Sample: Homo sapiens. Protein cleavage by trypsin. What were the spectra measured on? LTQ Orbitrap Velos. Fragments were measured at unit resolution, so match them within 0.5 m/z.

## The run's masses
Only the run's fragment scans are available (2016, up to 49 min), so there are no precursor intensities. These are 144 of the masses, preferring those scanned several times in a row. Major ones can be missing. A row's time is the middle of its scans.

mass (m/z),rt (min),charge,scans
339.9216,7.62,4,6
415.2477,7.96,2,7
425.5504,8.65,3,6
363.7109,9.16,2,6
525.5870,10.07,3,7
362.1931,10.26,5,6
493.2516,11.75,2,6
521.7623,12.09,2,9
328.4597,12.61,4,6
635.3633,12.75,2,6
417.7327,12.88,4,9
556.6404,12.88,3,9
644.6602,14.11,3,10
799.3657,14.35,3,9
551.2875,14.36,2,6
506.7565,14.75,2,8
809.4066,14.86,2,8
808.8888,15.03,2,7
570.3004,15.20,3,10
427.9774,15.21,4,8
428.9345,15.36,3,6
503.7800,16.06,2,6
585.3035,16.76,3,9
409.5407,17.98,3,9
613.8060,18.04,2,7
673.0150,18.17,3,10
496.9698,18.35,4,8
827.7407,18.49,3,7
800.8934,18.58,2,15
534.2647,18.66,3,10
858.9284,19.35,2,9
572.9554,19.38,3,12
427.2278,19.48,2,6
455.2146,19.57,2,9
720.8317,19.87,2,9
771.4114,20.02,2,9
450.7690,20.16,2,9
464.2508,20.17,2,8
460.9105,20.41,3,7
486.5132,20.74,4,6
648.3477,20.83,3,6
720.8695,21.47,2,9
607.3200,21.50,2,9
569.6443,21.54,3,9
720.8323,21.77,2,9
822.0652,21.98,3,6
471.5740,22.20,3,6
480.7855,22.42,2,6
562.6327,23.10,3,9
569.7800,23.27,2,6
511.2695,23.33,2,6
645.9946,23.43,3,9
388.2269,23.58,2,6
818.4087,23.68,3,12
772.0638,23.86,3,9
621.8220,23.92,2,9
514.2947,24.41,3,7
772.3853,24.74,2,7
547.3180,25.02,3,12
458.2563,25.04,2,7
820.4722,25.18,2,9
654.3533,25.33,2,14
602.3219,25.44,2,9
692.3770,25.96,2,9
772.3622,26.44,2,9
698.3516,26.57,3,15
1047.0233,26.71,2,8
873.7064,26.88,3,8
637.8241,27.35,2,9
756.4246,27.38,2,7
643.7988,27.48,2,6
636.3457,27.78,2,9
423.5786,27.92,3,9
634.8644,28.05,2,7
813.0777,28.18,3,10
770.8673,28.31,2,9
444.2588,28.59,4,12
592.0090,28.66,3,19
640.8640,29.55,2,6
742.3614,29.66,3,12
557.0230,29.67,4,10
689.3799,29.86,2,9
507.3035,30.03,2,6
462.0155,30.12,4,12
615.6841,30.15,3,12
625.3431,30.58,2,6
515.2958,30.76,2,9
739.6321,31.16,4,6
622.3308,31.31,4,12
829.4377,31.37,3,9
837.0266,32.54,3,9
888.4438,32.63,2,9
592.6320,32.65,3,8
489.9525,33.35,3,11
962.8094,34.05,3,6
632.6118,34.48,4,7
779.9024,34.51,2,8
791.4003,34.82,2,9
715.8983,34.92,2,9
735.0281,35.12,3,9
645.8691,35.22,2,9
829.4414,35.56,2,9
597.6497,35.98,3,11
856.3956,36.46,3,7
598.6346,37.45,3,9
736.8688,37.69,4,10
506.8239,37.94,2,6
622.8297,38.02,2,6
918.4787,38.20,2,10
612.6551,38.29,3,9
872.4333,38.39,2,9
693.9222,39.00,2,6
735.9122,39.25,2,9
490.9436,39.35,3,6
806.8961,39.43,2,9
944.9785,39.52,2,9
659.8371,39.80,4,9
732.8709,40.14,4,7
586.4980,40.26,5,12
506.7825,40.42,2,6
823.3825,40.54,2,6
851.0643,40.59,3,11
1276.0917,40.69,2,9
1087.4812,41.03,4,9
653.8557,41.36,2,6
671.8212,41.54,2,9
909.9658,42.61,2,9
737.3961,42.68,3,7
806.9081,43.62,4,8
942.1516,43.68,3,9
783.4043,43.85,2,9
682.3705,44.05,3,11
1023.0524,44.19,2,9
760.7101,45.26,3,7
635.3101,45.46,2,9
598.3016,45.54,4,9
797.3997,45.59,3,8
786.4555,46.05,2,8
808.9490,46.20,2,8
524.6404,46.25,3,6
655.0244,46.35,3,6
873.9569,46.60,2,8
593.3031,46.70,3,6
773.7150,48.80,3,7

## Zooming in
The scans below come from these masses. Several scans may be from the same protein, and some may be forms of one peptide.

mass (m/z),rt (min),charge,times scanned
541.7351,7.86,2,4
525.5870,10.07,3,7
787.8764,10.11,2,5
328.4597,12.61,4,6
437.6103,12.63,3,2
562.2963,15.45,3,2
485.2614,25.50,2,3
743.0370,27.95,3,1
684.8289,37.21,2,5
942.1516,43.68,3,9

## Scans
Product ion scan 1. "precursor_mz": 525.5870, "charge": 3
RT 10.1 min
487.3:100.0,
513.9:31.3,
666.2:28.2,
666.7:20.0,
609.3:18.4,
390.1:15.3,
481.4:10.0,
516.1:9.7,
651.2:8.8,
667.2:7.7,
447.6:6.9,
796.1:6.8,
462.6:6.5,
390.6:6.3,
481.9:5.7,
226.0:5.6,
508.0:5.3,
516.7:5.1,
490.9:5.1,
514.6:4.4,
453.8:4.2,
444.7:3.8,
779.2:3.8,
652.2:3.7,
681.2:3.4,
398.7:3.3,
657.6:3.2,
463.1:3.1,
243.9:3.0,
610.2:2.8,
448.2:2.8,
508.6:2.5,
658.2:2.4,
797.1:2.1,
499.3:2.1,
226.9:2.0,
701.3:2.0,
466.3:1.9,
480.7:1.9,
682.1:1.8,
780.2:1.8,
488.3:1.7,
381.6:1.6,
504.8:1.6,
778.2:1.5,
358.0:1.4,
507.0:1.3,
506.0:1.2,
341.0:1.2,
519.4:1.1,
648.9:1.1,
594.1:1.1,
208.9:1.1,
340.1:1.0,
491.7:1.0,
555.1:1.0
Interpreted peaks: y5 at 651.2; y7^2 +DK at 447.6; y9^2 +WH at 609.3; y10^2 +N at 666.2; y11^3 +K at 487.3; b2 +DK at 243.9; b5 +NWH at 681.2; b6 +D at 796.1; b6^2 at 398.7; b7^2 +K at 462.6; b2-H2O at 226.0; y8^2 or a4 at 516.1; y5+i at 652.2; b5+i at 682.1; b6+i at 797.1
Matches:
* DKNWHDKGQQYR - very high
Source protein: Apolipoprotein L1 (APOL1, O14791)

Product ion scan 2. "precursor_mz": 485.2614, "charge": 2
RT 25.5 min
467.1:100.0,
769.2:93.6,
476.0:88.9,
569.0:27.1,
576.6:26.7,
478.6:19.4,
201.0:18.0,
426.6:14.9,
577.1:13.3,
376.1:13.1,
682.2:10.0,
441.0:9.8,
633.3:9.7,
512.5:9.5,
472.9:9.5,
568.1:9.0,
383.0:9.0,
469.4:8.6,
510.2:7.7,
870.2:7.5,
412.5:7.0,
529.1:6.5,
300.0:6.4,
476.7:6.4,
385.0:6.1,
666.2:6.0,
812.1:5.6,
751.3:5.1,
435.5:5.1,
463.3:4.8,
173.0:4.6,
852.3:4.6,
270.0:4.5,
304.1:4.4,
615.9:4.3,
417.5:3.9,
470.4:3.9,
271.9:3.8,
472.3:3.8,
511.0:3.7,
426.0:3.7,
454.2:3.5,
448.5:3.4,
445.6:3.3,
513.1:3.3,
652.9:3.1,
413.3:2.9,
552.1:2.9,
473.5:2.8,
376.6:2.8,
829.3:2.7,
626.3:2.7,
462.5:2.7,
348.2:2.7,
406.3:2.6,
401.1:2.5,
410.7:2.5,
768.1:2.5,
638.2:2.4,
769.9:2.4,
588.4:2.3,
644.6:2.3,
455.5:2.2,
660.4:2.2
Interpreted peaks: y2 +WV at 304.1; y3 +H at 441.0; y4 +Q at 569.0; y5 +I at 682.2; y6 +S at 769.2; y7 +T at 870.2; b2 +VT at 201.0; b4 +SI at 401.1; b5 +Q at 529.1; b6 +H at 666.2; y4-NH3 at 552.1; y6-H2O^2 at 376.1; b3-H2O at 270.0; b4-H2O at 383.0; a2 at 173.0; a6 at 638.2; b7^2 or y7-H2O^2 at 426.6; parent-H2O^2 at 476.0
Matches:
* VTSIQHWV - very high
Source protein: Haptoglobin-related protein (HPR, P00739)

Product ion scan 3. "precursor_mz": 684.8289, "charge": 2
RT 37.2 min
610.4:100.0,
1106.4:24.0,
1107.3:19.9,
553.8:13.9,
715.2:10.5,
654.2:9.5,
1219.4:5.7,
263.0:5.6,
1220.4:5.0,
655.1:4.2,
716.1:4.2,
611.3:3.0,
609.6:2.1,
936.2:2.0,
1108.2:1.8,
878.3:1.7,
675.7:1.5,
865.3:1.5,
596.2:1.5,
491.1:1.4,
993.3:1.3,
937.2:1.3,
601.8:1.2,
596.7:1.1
Interpreted peaks: y2 +IM at 263.0; y7 at 715.2; b4 at 491.1; b5 +Y at 654.2; b7 +PN at 865.3; b8 +A at 936.2; b9 +G at 993.3; b10 +L at 1106.4; b11 +I at 1219.4; b5+i at 655.1; y7+i at 716.1; b8+i at 937.2; b10+i at 1107.3; b11+i at 1220.4
Matches:
* TPEYYPNAGLIM - very high
Source protein: Apolipoprotein(a) (LPA, P08519)

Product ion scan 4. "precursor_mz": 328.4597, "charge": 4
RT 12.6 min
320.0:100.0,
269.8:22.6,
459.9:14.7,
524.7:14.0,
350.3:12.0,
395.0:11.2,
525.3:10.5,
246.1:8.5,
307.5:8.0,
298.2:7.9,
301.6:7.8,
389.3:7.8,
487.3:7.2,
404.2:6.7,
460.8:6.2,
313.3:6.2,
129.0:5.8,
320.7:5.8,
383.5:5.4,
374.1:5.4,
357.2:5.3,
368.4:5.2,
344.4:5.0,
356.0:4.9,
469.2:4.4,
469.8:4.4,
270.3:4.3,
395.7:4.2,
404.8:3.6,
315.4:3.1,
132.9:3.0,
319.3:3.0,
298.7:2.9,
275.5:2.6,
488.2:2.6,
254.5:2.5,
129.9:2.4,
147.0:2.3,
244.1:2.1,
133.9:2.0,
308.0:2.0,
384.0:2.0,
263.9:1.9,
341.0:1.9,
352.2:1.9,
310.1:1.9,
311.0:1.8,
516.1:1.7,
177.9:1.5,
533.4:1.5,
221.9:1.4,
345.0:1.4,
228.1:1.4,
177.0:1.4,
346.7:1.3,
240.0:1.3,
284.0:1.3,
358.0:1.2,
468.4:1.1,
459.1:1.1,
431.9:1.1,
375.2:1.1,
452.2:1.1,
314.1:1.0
Interpreted peaks: y1 +K at 147.0; b4 at 469.2
Matches:
* KQVIINLINQK - low
Source protein: Phosphatidylinositol-3-phosphatase SAC1 (SACM1L, Q9NTJ5), if the peptide is right

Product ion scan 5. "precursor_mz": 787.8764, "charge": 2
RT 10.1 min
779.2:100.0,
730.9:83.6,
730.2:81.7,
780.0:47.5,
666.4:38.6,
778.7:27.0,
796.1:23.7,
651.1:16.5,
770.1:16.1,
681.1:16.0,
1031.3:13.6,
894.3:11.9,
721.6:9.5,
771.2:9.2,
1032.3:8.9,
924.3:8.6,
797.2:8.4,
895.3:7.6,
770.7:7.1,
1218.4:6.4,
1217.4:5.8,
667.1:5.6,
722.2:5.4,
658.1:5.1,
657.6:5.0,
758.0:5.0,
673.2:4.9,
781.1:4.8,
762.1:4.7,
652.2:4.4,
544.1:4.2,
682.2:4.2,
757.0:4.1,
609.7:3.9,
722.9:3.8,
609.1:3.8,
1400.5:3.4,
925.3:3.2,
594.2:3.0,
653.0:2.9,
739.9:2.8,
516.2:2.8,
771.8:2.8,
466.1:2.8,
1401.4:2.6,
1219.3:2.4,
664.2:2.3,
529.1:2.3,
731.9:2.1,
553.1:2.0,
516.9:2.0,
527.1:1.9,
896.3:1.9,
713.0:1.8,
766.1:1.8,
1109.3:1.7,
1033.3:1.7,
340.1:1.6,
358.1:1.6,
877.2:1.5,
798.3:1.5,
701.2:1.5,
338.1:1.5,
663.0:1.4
Same neutral mass as scan 1, at another charge and at about the same time. The peaks in common include scan 1's b5, b6, y5, y9^2 and y10^2.
Interpreted peaks: y2 +YR at 338.1; y3 +Q at 466.1; y4 +Q at 594.2; y5 +G at 651.1; y6 +K at 779.2; y7 +D at 894.3; y8 +H at 1031.3; y9 +W at 1217.4; y9^2 at 609.1; y10^2 +N at 666.4; y11^2 +K at 730.9; b3 +DKN at 358.1; b4 +W at 544.1; b5 +H at 681.1; b6 +D at 796.1; b7 +K at 924.3; b9 +GQ at 1109.3; b11 +QY at 1400.5; b4-NH3 at 527.1; b5-NH3 at 664.2; parent-H2O^2 at 778.7; y5+i at 652.2; b5+i at 682.2; b6+i at 797.2; y7+i at 895.3; b7+i at 925.3; y8+i at 1032.3; b11+i at 1401.4
Matches:
* DKNWHDKGQQYR - very high
Source protein: Apolipoprotein L1 (APOL1, O14791)

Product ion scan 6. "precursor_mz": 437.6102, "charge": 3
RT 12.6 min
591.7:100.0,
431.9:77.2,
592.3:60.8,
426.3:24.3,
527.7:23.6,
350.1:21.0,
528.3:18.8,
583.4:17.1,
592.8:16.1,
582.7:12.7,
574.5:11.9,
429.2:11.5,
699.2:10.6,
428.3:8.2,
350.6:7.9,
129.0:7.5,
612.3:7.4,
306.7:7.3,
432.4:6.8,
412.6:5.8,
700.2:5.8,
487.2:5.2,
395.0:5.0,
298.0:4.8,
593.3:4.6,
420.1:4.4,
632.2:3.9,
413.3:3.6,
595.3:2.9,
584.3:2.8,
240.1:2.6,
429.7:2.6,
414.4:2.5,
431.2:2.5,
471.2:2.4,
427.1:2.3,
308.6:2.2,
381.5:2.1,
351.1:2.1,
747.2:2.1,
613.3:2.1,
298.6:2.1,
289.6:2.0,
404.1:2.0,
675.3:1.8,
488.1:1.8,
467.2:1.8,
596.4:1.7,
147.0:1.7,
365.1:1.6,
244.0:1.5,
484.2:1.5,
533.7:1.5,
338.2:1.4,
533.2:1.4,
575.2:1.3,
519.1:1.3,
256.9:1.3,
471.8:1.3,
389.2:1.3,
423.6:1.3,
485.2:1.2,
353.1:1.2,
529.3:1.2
Interpreted peaks: y9^2 at 527.7; y10^2 +Q at 591.7; parent-H2O^3 at 431.9
Matches:
* KQVIINLINQK - low
Source protein: Phosphatidylinositol-3-phosphatase SAC1 (SACM1L, Q9NTJ5), if the peptide is right

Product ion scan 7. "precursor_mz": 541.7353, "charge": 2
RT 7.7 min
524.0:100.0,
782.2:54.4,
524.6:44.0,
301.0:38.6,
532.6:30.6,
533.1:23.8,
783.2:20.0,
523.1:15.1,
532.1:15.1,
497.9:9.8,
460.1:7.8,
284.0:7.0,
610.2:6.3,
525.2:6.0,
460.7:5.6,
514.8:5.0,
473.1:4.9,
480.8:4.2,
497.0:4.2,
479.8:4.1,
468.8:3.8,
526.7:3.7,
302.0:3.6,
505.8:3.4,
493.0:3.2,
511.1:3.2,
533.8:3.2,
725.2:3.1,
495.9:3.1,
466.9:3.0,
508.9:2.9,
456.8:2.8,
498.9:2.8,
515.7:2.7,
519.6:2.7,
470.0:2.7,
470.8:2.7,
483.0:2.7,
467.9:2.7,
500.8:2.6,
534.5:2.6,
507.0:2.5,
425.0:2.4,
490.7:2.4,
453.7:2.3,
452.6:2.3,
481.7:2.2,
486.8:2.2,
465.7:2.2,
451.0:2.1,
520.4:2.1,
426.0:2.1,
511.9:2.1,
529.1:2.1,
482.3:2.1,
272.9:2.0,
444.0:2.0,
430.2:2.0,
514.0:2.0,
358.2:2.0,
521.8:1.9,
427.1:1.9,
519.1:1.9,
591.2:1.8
Interpreted peaks: y3 +SYR at 425.0; y5 +GQ at 610.2; y6 +D at 725.2; y7 +G at 782.2; b2 +YH at 301.0; b4 +GD at 473.1; parent-H2O^2 at 532.6; y7+i at 783.2
Matches:
* YHGDGQSYR - high
Source protein: Apolipoprotein(a) (LPA, P08519) (or a close relative)

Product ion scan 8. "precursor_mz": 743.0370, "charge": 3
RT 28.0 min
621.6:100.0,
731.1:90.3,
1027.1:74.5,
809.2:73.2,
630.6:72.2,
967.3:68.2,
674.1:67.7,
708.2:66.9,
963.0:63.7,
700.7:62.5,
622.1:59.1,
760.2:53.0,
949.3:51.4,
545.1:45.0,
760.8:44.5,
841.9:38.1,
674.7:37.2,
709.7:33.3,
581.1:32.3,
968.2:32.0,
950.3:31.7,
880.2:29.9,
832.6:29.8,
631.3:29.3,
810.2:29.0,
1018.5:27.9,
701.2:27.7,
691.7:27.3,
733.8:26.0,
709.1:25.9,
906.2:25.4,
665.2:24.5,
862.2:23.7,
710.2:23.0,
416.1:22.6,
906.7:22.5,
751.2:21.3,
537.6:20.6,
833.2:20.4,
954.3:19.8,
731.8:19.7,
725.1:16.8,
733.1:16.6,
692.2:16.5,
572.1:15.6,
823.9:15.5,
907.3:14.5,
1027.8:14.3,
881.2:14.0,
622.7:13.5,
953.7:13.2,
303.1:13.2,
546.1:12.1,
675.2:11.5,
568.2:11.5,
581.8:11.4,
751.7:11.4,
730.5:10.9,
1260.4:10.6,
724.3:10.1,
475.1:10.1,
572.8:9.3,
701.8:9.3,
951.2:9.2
Interpreted peaks: y2 +QR at 303.1; y3 +L at 416.1; y4 +E at 545.1; y5 +Y at 708.2; y6 +T at 809.2; y7 +A at 880.2; y8 +S at 967.3; b9^2 at 537.6; b10^2 +S at 581.1; b11 +V at 1260.4; b11^2 at 630.6; b12^2 +S at 674.1; b13^2 +A at 709.7; b14^2 +T at 760.2; b15^2 +Y at 841.9; b16^2 +E at 906.2; b17^2 +L at 963.0; b18^2 +Q at 1027.1; y7-H2O at 862.2; y10-H2O^2 at 568.2; b10-H2O^2 at 572.1; b11-H2O^2 at 621.6; b12-H2O^2 at 665.2; b13-H2O^2 at 700.7; b14-H2O^2 at 751.2; y4+i at 546.1; y5+i at 709.1; y6+i at 810.2; y7+i at 881.2; y8+i at 968.2
Matches:
* RPTGEIEQYSVSATYELQR - very high
Source protein: Apolipoprotein B-100 (APOB, P04114)

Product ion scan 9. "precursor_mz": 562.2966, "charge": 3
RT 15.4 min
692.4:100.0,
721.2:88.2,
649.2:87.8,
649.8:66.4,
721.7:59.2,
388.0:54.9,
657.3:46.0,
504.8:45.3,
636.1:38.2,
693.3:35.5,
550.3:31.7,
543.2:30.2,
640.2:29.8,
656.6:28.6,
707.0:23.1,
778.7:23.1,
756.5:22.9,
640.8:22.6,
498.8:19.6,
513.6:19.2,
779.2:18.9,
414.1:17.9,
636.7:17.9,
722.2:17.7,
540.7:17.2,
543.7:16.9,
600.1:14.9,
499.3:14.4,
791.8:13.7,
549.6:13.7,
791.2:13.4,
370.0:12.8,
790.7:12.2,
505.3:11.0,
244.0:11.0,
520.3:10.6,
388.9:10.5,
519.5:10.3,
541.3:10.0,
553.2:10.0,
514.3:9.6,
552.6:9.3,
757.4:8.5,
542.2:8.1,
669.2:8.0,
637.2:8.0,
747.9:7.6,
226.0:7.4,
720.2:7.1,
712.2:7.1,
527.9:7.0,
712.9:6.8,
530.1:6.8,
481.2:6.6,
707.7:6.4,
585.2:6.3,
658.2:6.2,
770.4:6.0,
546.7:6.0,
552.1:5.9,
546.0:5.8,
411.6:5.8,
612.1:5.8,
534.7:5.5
Interpreted peaks: y2 +PK at 244.0; y4 +GL at 414.1; y9^2 at 543.2; y11^2 +PD at 649.2; y12^2 +D at 707.0; b4 at 388.0; b6 +PD at 600.1; b9^2 +RFR at 530.1; b11^2 +PD at 636.1; b13^2 +GL at 721.2; y2-H2O at 226.0; b4+i at 388.9
Matches:
* SGKDPDRFRPDGLPK - high

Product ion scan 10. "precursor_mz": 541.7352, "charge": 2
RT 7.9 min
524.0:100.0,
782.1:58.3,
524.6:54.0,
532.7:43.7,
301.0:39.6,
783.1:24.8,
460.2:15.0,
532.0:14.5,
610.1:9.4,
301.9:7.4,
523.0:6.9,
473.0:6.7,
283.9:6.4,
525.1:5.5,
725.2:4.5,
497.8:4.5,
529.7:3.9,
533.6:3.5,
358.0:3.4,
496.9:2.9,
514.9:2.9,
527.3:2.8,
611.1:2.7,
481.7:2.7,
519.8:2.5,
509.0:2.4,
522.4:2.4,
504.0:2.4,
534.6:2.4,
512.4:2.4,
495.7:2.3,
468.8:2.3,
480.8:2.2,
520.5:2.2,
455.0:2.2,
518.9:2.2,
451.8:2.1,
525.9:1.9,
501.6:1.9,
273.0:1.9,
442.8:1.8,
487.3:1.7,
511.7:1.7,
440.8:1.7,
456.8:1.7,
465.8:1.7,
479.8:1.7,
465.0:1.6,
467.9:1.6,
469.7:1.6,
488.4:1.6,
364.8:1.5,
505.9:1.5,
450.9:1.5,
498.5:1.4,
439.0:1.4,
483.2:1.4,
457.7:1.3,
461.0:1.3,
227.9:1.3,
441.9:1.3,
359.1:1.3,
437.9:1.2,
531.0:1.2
The same precursor as scan 7 and at about the same time. Recurring here: that scan's b2, b4, y5, y6 and y7.
Interpreted peaks: y5 at 610.1; y6 +D at 725.2; y7 +G at 782.1; y8^2 +H at 460.2; b2 +YH at 301.0; b3 +G at 358.0; b4 +D at 473.0; b4-H2O at 455.0; parent-H2O^2 at 532.7; y5+i at 611.1; y7+i at 783.1
Matches:
* YHGDGQSYR - high
Source protein: Apolipoprotein(a) (LPA, P08519) (or a close relative)

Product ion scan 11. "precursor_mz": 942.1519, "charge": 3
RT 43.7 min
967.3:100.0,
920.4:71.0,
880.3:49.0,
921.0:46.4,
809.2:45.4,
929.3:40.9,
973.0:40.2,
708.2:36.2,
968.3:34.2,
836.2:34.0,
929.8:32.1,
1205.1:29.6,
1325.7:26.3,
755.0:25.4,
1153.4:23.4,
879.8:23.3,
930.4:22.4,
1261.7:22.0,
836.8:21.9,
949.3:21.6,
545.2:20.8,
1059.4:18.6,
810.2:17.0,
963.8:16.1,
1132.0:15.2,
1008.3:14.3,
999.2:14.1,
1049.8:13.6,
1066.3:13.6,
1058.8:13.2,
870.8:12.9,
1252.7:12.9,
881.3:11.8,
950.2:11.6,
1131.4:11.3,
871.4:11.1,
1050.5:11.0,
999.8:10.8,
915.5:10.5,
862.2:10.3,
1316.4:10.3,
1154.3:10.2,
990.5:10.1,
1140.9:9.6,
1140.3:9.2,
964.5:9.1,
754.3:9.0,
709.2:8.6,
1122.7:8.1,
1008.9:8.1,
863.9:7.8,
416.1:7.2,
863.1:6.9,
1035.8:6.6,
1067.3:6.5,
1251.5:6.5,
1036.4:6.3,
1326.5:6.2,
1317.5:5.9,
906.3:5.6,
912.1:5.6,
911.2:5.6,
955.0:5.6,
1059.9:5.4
Compared with scan 8, the neutral mass is about 597.34 Da heavier. The peaks in common include that scan's y3, y4, y5, y6, y7 and y8. Moved by the same mass, divided by the ion's charge: scan 8's b9^2 to 836.2 (b14^2 here), b10^2 to 879.8 (b15^2 here), b11^2 to 929.3 (b16^2 here), b12^2 to 973.0 (b17^2 here), b13^2 to 1008.3 (b18^2 here).
Interpreted peaks: y3 +LQR at 416.1; y4 +E at 545.2; y5 +Y at 708.2; y6 +T at 809.2; y7 +A at 880.3; y8 +S at 967.3; y9 +V at 1066.3; y10 +S at 1153.4; y11 +Y at 1316.4; y18^2 at 1035.8; b6 at 754.3; b11 at 1251.5; b13^2 +EQ at 755.0; b14^2 +Y at 836.2; b15^2 +S at 879.8; b16^2 +V at 929.3; b17^2 +S at 973.0; b18^2 +A at 1008.3; b19^2 +T at 1059.4; b20^2 +Y at 1140.9; b21^2 +E at 1205.1; b22^2 +L at 1261.7; b23^2 +Q at 1325.7; y7-H2O at 862.2; y8-H2O at 949.3; b15-H2O^2 at 870.8; b16-H2O^2 at 920.4; b17-H2O^2 at 963.8; b22-H2O^2 at 1252.7; y5+i at 709.2; y6+i at 810.2; y7-H2O+i at 863.1; y7+i at 881.3; y8-H2O+i at 950.2; y8+i at 968.3; y9+i at 1067.3; y10+i at 1154.3; y11+i at 1317.5
Matches:
* LELELRPTGEIEQYSVSATYELQR - very high
Source protein: Apolipoprotein B-100 (APOB, P04114)

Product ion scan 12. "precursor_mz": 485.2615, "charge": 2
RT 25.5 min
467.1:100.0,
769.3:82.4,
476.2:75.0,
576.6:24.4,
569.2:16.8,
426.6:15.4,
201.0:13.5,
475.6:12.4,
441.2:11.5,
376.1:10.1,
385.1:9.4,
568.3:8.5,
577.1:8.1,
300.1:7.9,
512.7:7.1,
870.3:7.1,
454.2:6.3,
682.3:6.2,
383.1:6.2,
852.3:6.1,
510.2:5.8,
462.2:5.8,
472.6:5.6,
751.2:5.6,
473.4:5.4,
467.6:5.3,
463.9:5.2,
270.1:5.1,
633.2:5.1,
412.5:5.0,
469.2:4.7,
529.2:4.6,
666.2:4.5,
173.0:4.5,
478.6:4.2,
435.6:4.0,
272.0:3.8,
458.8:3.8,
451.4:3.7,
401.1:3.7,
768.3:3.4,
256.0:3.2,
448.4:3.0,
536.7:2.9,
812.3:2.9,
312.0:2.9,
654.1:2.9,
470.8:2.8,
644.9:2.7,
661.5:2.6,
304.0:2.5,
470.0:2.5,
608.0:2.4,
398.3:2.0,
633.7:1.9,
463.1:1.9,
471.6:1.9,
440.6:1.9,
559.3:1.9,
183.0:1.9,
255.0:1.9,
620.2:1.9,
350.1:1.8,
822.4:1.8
The same precursor as scan 2 and at about the same time. The peaks in common include that scan's b5, b6, y2, y3, y4, y5, y6 and y7.
Interpreted peaks: y2 +WV at 304.0; y3 +H at 441.2; y4 +Q at 569.2; y5 +I at 682.3; y6 +S at 769.3; y6^2 at 385.1; y7 +T at 870.3; y7^2 at 435.6; b2 +VT at 201.0; b4 +SI at 401.1; b5 +Q at 529.2; b6 +H at 666.2; y6-H2O at 751.2; y6-H2O^2 at 376.1; b2-H2O at 183.0; b3-H2O at 270.1; b4-H2O at 383.1; a2 at 173.0; b7^2 or y7-H2O^2 at 426.6; parent-H2O^2 at 476.2
Matches:
* VTSIQHWV - very high
Source protein: Haptoglobin-related protein (HPR, P00739)

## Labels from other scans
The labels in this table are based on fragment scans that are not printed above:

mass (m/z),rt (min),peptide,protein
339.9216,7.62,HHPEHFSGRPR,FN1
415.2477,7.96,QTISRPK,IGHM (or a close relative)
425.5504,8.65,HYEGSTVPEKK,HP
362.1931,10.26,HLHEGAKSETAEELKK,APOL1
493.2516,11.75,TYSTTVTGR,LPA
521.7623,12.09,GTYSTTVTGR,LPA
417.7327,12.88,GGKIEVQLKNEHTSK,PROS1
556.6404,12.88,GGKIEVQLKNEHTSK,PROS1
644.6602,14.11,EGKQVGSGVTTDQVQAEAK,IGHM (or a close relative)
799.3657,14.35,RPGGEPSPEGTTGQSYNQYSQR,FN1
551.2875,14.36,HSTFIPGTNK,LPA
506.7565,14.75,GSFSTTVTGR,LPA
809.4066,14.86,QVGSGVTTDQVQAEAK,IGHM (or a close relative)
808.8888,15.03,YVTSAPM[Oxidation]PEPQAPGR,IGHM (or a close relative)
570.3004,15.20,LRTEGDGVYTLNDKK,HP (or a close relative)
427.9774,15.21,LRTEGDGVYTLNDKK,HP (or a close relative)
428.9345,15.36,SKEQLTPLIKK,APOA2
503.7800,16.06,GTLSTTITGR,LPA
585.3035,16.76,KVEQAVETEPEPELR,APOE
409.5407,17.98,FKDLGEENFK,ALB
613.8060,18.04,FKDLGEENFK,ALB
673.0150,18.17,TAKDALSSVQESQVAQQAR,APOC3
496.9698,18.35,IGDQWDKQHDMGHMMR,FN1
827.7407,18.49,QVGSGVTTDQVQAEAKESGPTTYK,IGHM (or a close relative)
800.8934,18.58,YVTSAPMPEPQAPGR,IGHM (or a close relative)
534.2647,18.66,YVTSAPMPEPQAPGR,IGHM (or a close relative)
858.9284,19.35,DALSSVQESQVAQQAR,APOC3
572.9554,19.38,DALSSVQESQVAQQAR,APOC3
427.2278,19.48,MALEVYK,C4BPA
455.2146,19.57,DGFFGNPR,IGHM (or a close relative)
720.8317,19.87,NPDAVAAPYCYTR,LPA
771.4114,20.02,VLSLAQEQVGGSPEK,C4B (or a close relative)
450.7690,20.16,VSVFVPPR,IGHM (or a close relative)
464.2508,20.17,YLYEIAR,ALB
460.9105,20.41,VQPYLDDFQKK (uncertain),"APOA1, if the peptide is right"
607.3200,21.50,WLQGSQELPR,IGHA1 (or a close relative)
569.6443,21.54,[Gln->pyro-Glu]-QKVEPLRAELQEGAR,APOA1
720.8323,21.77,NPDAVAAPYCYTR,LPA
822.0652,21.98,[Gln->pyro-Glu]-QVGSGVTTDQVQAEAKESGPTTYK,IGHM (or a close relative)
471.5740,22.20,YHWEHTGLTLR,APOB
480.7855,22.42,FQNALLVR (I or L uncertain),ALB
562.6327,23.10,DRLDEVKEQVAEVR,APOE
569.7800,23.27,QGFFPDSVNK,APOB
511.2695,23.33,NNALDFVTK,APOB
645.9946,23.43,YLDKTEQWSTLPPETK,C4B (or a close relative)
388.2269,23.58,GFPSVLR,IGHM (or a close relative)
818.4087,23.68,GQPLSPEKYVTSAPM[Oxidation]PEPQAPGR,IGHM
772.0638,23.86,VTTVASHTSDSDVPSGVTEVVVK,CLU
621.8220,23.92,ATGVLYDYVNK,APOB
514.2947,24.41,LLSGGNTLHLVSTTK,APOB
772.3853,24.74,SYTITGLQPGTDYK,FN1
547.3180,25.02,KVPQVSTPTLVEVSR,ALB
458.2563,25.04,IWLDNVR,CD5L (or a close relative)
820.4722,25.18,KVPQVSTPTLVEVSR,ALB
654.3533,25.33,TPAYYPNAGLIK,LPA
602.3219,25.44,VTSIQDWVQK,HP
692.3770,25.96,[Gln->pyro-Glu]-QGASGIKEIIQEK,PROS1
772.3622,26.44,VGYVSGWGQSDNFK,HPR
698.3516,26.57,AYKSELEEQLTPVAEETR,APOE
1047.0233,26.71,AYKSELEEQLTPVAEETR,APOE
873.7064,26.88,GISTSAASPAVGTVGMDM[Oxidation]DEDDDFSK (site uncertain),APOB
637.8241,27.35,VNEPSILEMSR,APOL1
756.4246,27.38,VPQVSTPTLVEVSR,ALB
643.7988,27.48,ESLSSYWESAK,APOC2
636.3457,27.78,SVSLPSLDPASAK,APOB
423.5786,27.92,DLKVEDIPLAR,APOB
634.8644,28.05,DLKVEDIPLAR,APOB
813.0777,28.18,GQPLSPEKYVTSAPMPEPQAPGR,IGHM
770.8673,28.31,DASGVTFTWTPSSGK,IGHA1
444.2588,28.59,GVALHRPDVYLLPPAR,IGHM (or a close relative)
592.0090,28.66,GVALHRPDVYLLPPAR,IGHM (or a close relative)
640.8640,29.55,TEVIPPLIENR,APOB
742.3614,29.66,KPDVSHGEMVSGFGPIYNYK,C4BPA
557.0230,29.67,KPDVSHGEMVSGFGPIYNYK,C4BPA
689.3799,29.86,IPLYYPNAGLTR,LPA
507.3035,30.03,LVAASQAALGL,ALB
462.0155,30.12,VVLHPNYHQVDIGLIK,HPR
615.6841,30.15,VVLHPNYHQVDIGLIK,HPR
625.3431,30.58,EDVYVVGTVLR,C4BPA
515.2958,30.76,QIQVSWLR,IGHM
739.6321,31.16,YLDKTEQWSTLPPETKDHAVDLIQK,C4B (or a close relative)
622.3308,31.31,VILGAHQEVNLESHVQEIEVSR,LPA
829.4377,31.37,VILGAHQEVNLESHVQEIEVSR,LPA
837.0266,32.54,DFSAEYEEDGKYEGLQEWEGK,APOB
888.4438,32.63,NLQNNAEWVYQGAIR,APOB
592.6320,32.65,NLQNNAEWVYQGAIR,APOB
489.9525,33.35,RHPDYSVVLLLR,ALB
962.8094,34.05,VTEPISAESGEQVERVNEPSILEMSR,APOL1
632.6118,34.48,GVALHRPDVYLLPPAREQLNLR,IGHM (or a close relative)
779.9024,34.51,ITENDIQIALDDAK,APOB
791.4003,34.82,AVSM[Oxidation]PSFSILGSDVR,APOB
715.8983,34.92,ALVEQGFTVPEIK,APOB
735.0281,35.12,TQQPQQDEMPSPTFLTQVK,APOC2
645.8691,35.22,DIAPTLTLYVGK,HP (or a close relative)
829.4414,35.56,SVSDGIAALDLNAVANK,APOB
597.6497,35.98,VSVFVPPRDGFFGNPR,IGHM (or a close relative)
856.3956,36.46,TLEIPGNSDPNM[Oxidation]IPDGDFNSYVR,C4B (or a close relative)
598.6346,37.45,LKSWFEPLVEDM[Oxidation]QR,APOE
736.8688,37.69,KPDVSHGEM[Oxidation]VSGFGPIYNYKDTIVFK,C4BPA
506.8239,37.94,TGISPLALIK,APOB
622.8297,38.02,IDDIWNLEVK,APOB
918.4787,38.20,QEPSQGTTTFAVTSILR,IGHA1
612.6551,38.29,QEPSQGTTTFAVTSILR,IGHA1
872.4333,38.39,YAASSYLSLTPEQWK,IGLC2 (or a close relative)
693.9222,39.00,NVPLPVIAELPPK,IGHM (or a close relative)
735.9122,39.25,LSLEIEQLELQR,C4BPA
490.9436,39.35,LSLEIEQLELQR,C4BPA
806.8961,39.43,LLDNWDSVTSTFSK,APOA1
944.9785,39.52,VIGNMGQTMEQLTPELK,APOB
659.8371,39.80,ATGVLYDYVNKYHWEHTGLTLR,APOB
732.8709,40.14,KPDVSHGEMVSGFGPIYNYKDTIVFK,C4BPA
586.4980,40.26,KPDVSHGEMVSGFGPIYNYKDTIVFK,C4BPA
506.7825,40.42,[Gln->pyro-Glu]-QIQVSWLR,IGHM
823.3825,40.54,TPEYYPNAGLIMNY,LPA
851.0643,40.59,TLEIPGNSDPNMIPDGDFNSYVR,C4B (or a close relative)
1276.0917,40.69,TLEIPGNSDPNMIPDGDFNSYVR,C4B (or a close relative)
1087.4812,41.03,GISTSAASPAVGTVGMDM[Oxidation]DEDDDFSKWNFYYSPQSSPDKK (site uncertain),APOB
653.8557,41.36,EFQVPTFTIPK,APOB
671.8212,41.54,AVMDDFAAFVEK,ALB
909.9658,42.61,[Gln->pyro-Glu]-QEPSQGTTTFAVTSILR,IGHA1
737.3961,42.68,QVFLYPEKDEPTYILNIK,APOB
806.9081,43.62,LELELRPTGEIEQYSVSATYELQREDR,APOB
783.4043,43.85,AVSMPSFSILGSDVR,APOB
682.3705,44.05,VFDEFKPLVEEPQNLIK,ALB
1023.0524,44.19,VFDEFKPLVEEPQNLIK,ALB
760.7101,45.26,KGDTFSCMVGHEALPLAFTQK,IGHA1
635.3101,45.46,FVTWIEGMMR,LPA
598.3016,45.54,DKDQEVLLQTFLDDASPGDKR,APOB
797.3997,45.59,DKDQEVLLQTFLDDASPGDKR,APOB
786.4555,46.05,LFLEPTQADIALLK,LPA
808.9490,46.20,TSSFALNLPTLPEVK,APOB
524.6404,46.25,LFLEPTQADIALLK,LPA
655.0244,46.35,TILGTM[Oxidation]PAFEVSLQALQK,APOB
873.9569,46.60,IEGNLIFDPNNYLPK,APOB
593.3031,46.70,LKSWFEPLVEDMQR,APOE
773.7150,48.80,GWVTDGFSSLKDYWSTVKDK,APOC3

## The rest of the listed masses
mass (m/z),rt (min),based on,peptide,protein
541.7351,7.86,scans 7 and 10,YHGDGQSYR,LPA (or a close relative)
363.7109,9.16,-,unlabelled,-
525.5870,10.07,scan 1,DKNWHDKGQQYR,APOL1
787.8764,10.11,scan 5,DKNWHDKGQQYR,APOL1
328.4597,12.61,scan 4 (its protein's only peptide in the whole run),KQVIINLINQK (uncertain),"SACM1L, if the peptide is right (rests on one peptide)"
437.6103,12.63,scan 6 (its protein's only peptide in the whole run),KQVIINLINQK (only a guess),"SACM1L, if the peptide is right (rests on one peptide)"
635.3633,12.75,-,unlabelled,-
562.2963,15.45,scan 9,SGKDPDRFRPDGLPK,-
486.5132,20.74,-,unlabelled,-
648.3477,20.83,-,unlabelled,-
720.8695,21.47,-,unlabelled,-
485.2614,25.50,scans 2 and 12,VTSIQHWV,HPR
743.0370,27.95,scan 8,RPTGEIEQYSVSATYELQR,APOB
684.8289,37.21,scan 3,TPEYYPNAGLIM,LPA
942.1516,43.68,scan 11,LELELRPTGEIEQYSVSATYELQR,APOB

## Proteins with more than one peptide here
- Scans 3, 7 and 10: 2 peptides of Apolipoprotein(a) (LPA, P08519). These scans cover residues 29-37 and 177-188 of its 2040 residues. 1 of the peptides could also come from a close relative.
- Scans 8 and 11: 2 peptides of Apolipoprotein B-100 (APOB, P04114). These scans cover residues 1001-1024 of its 4563 residues.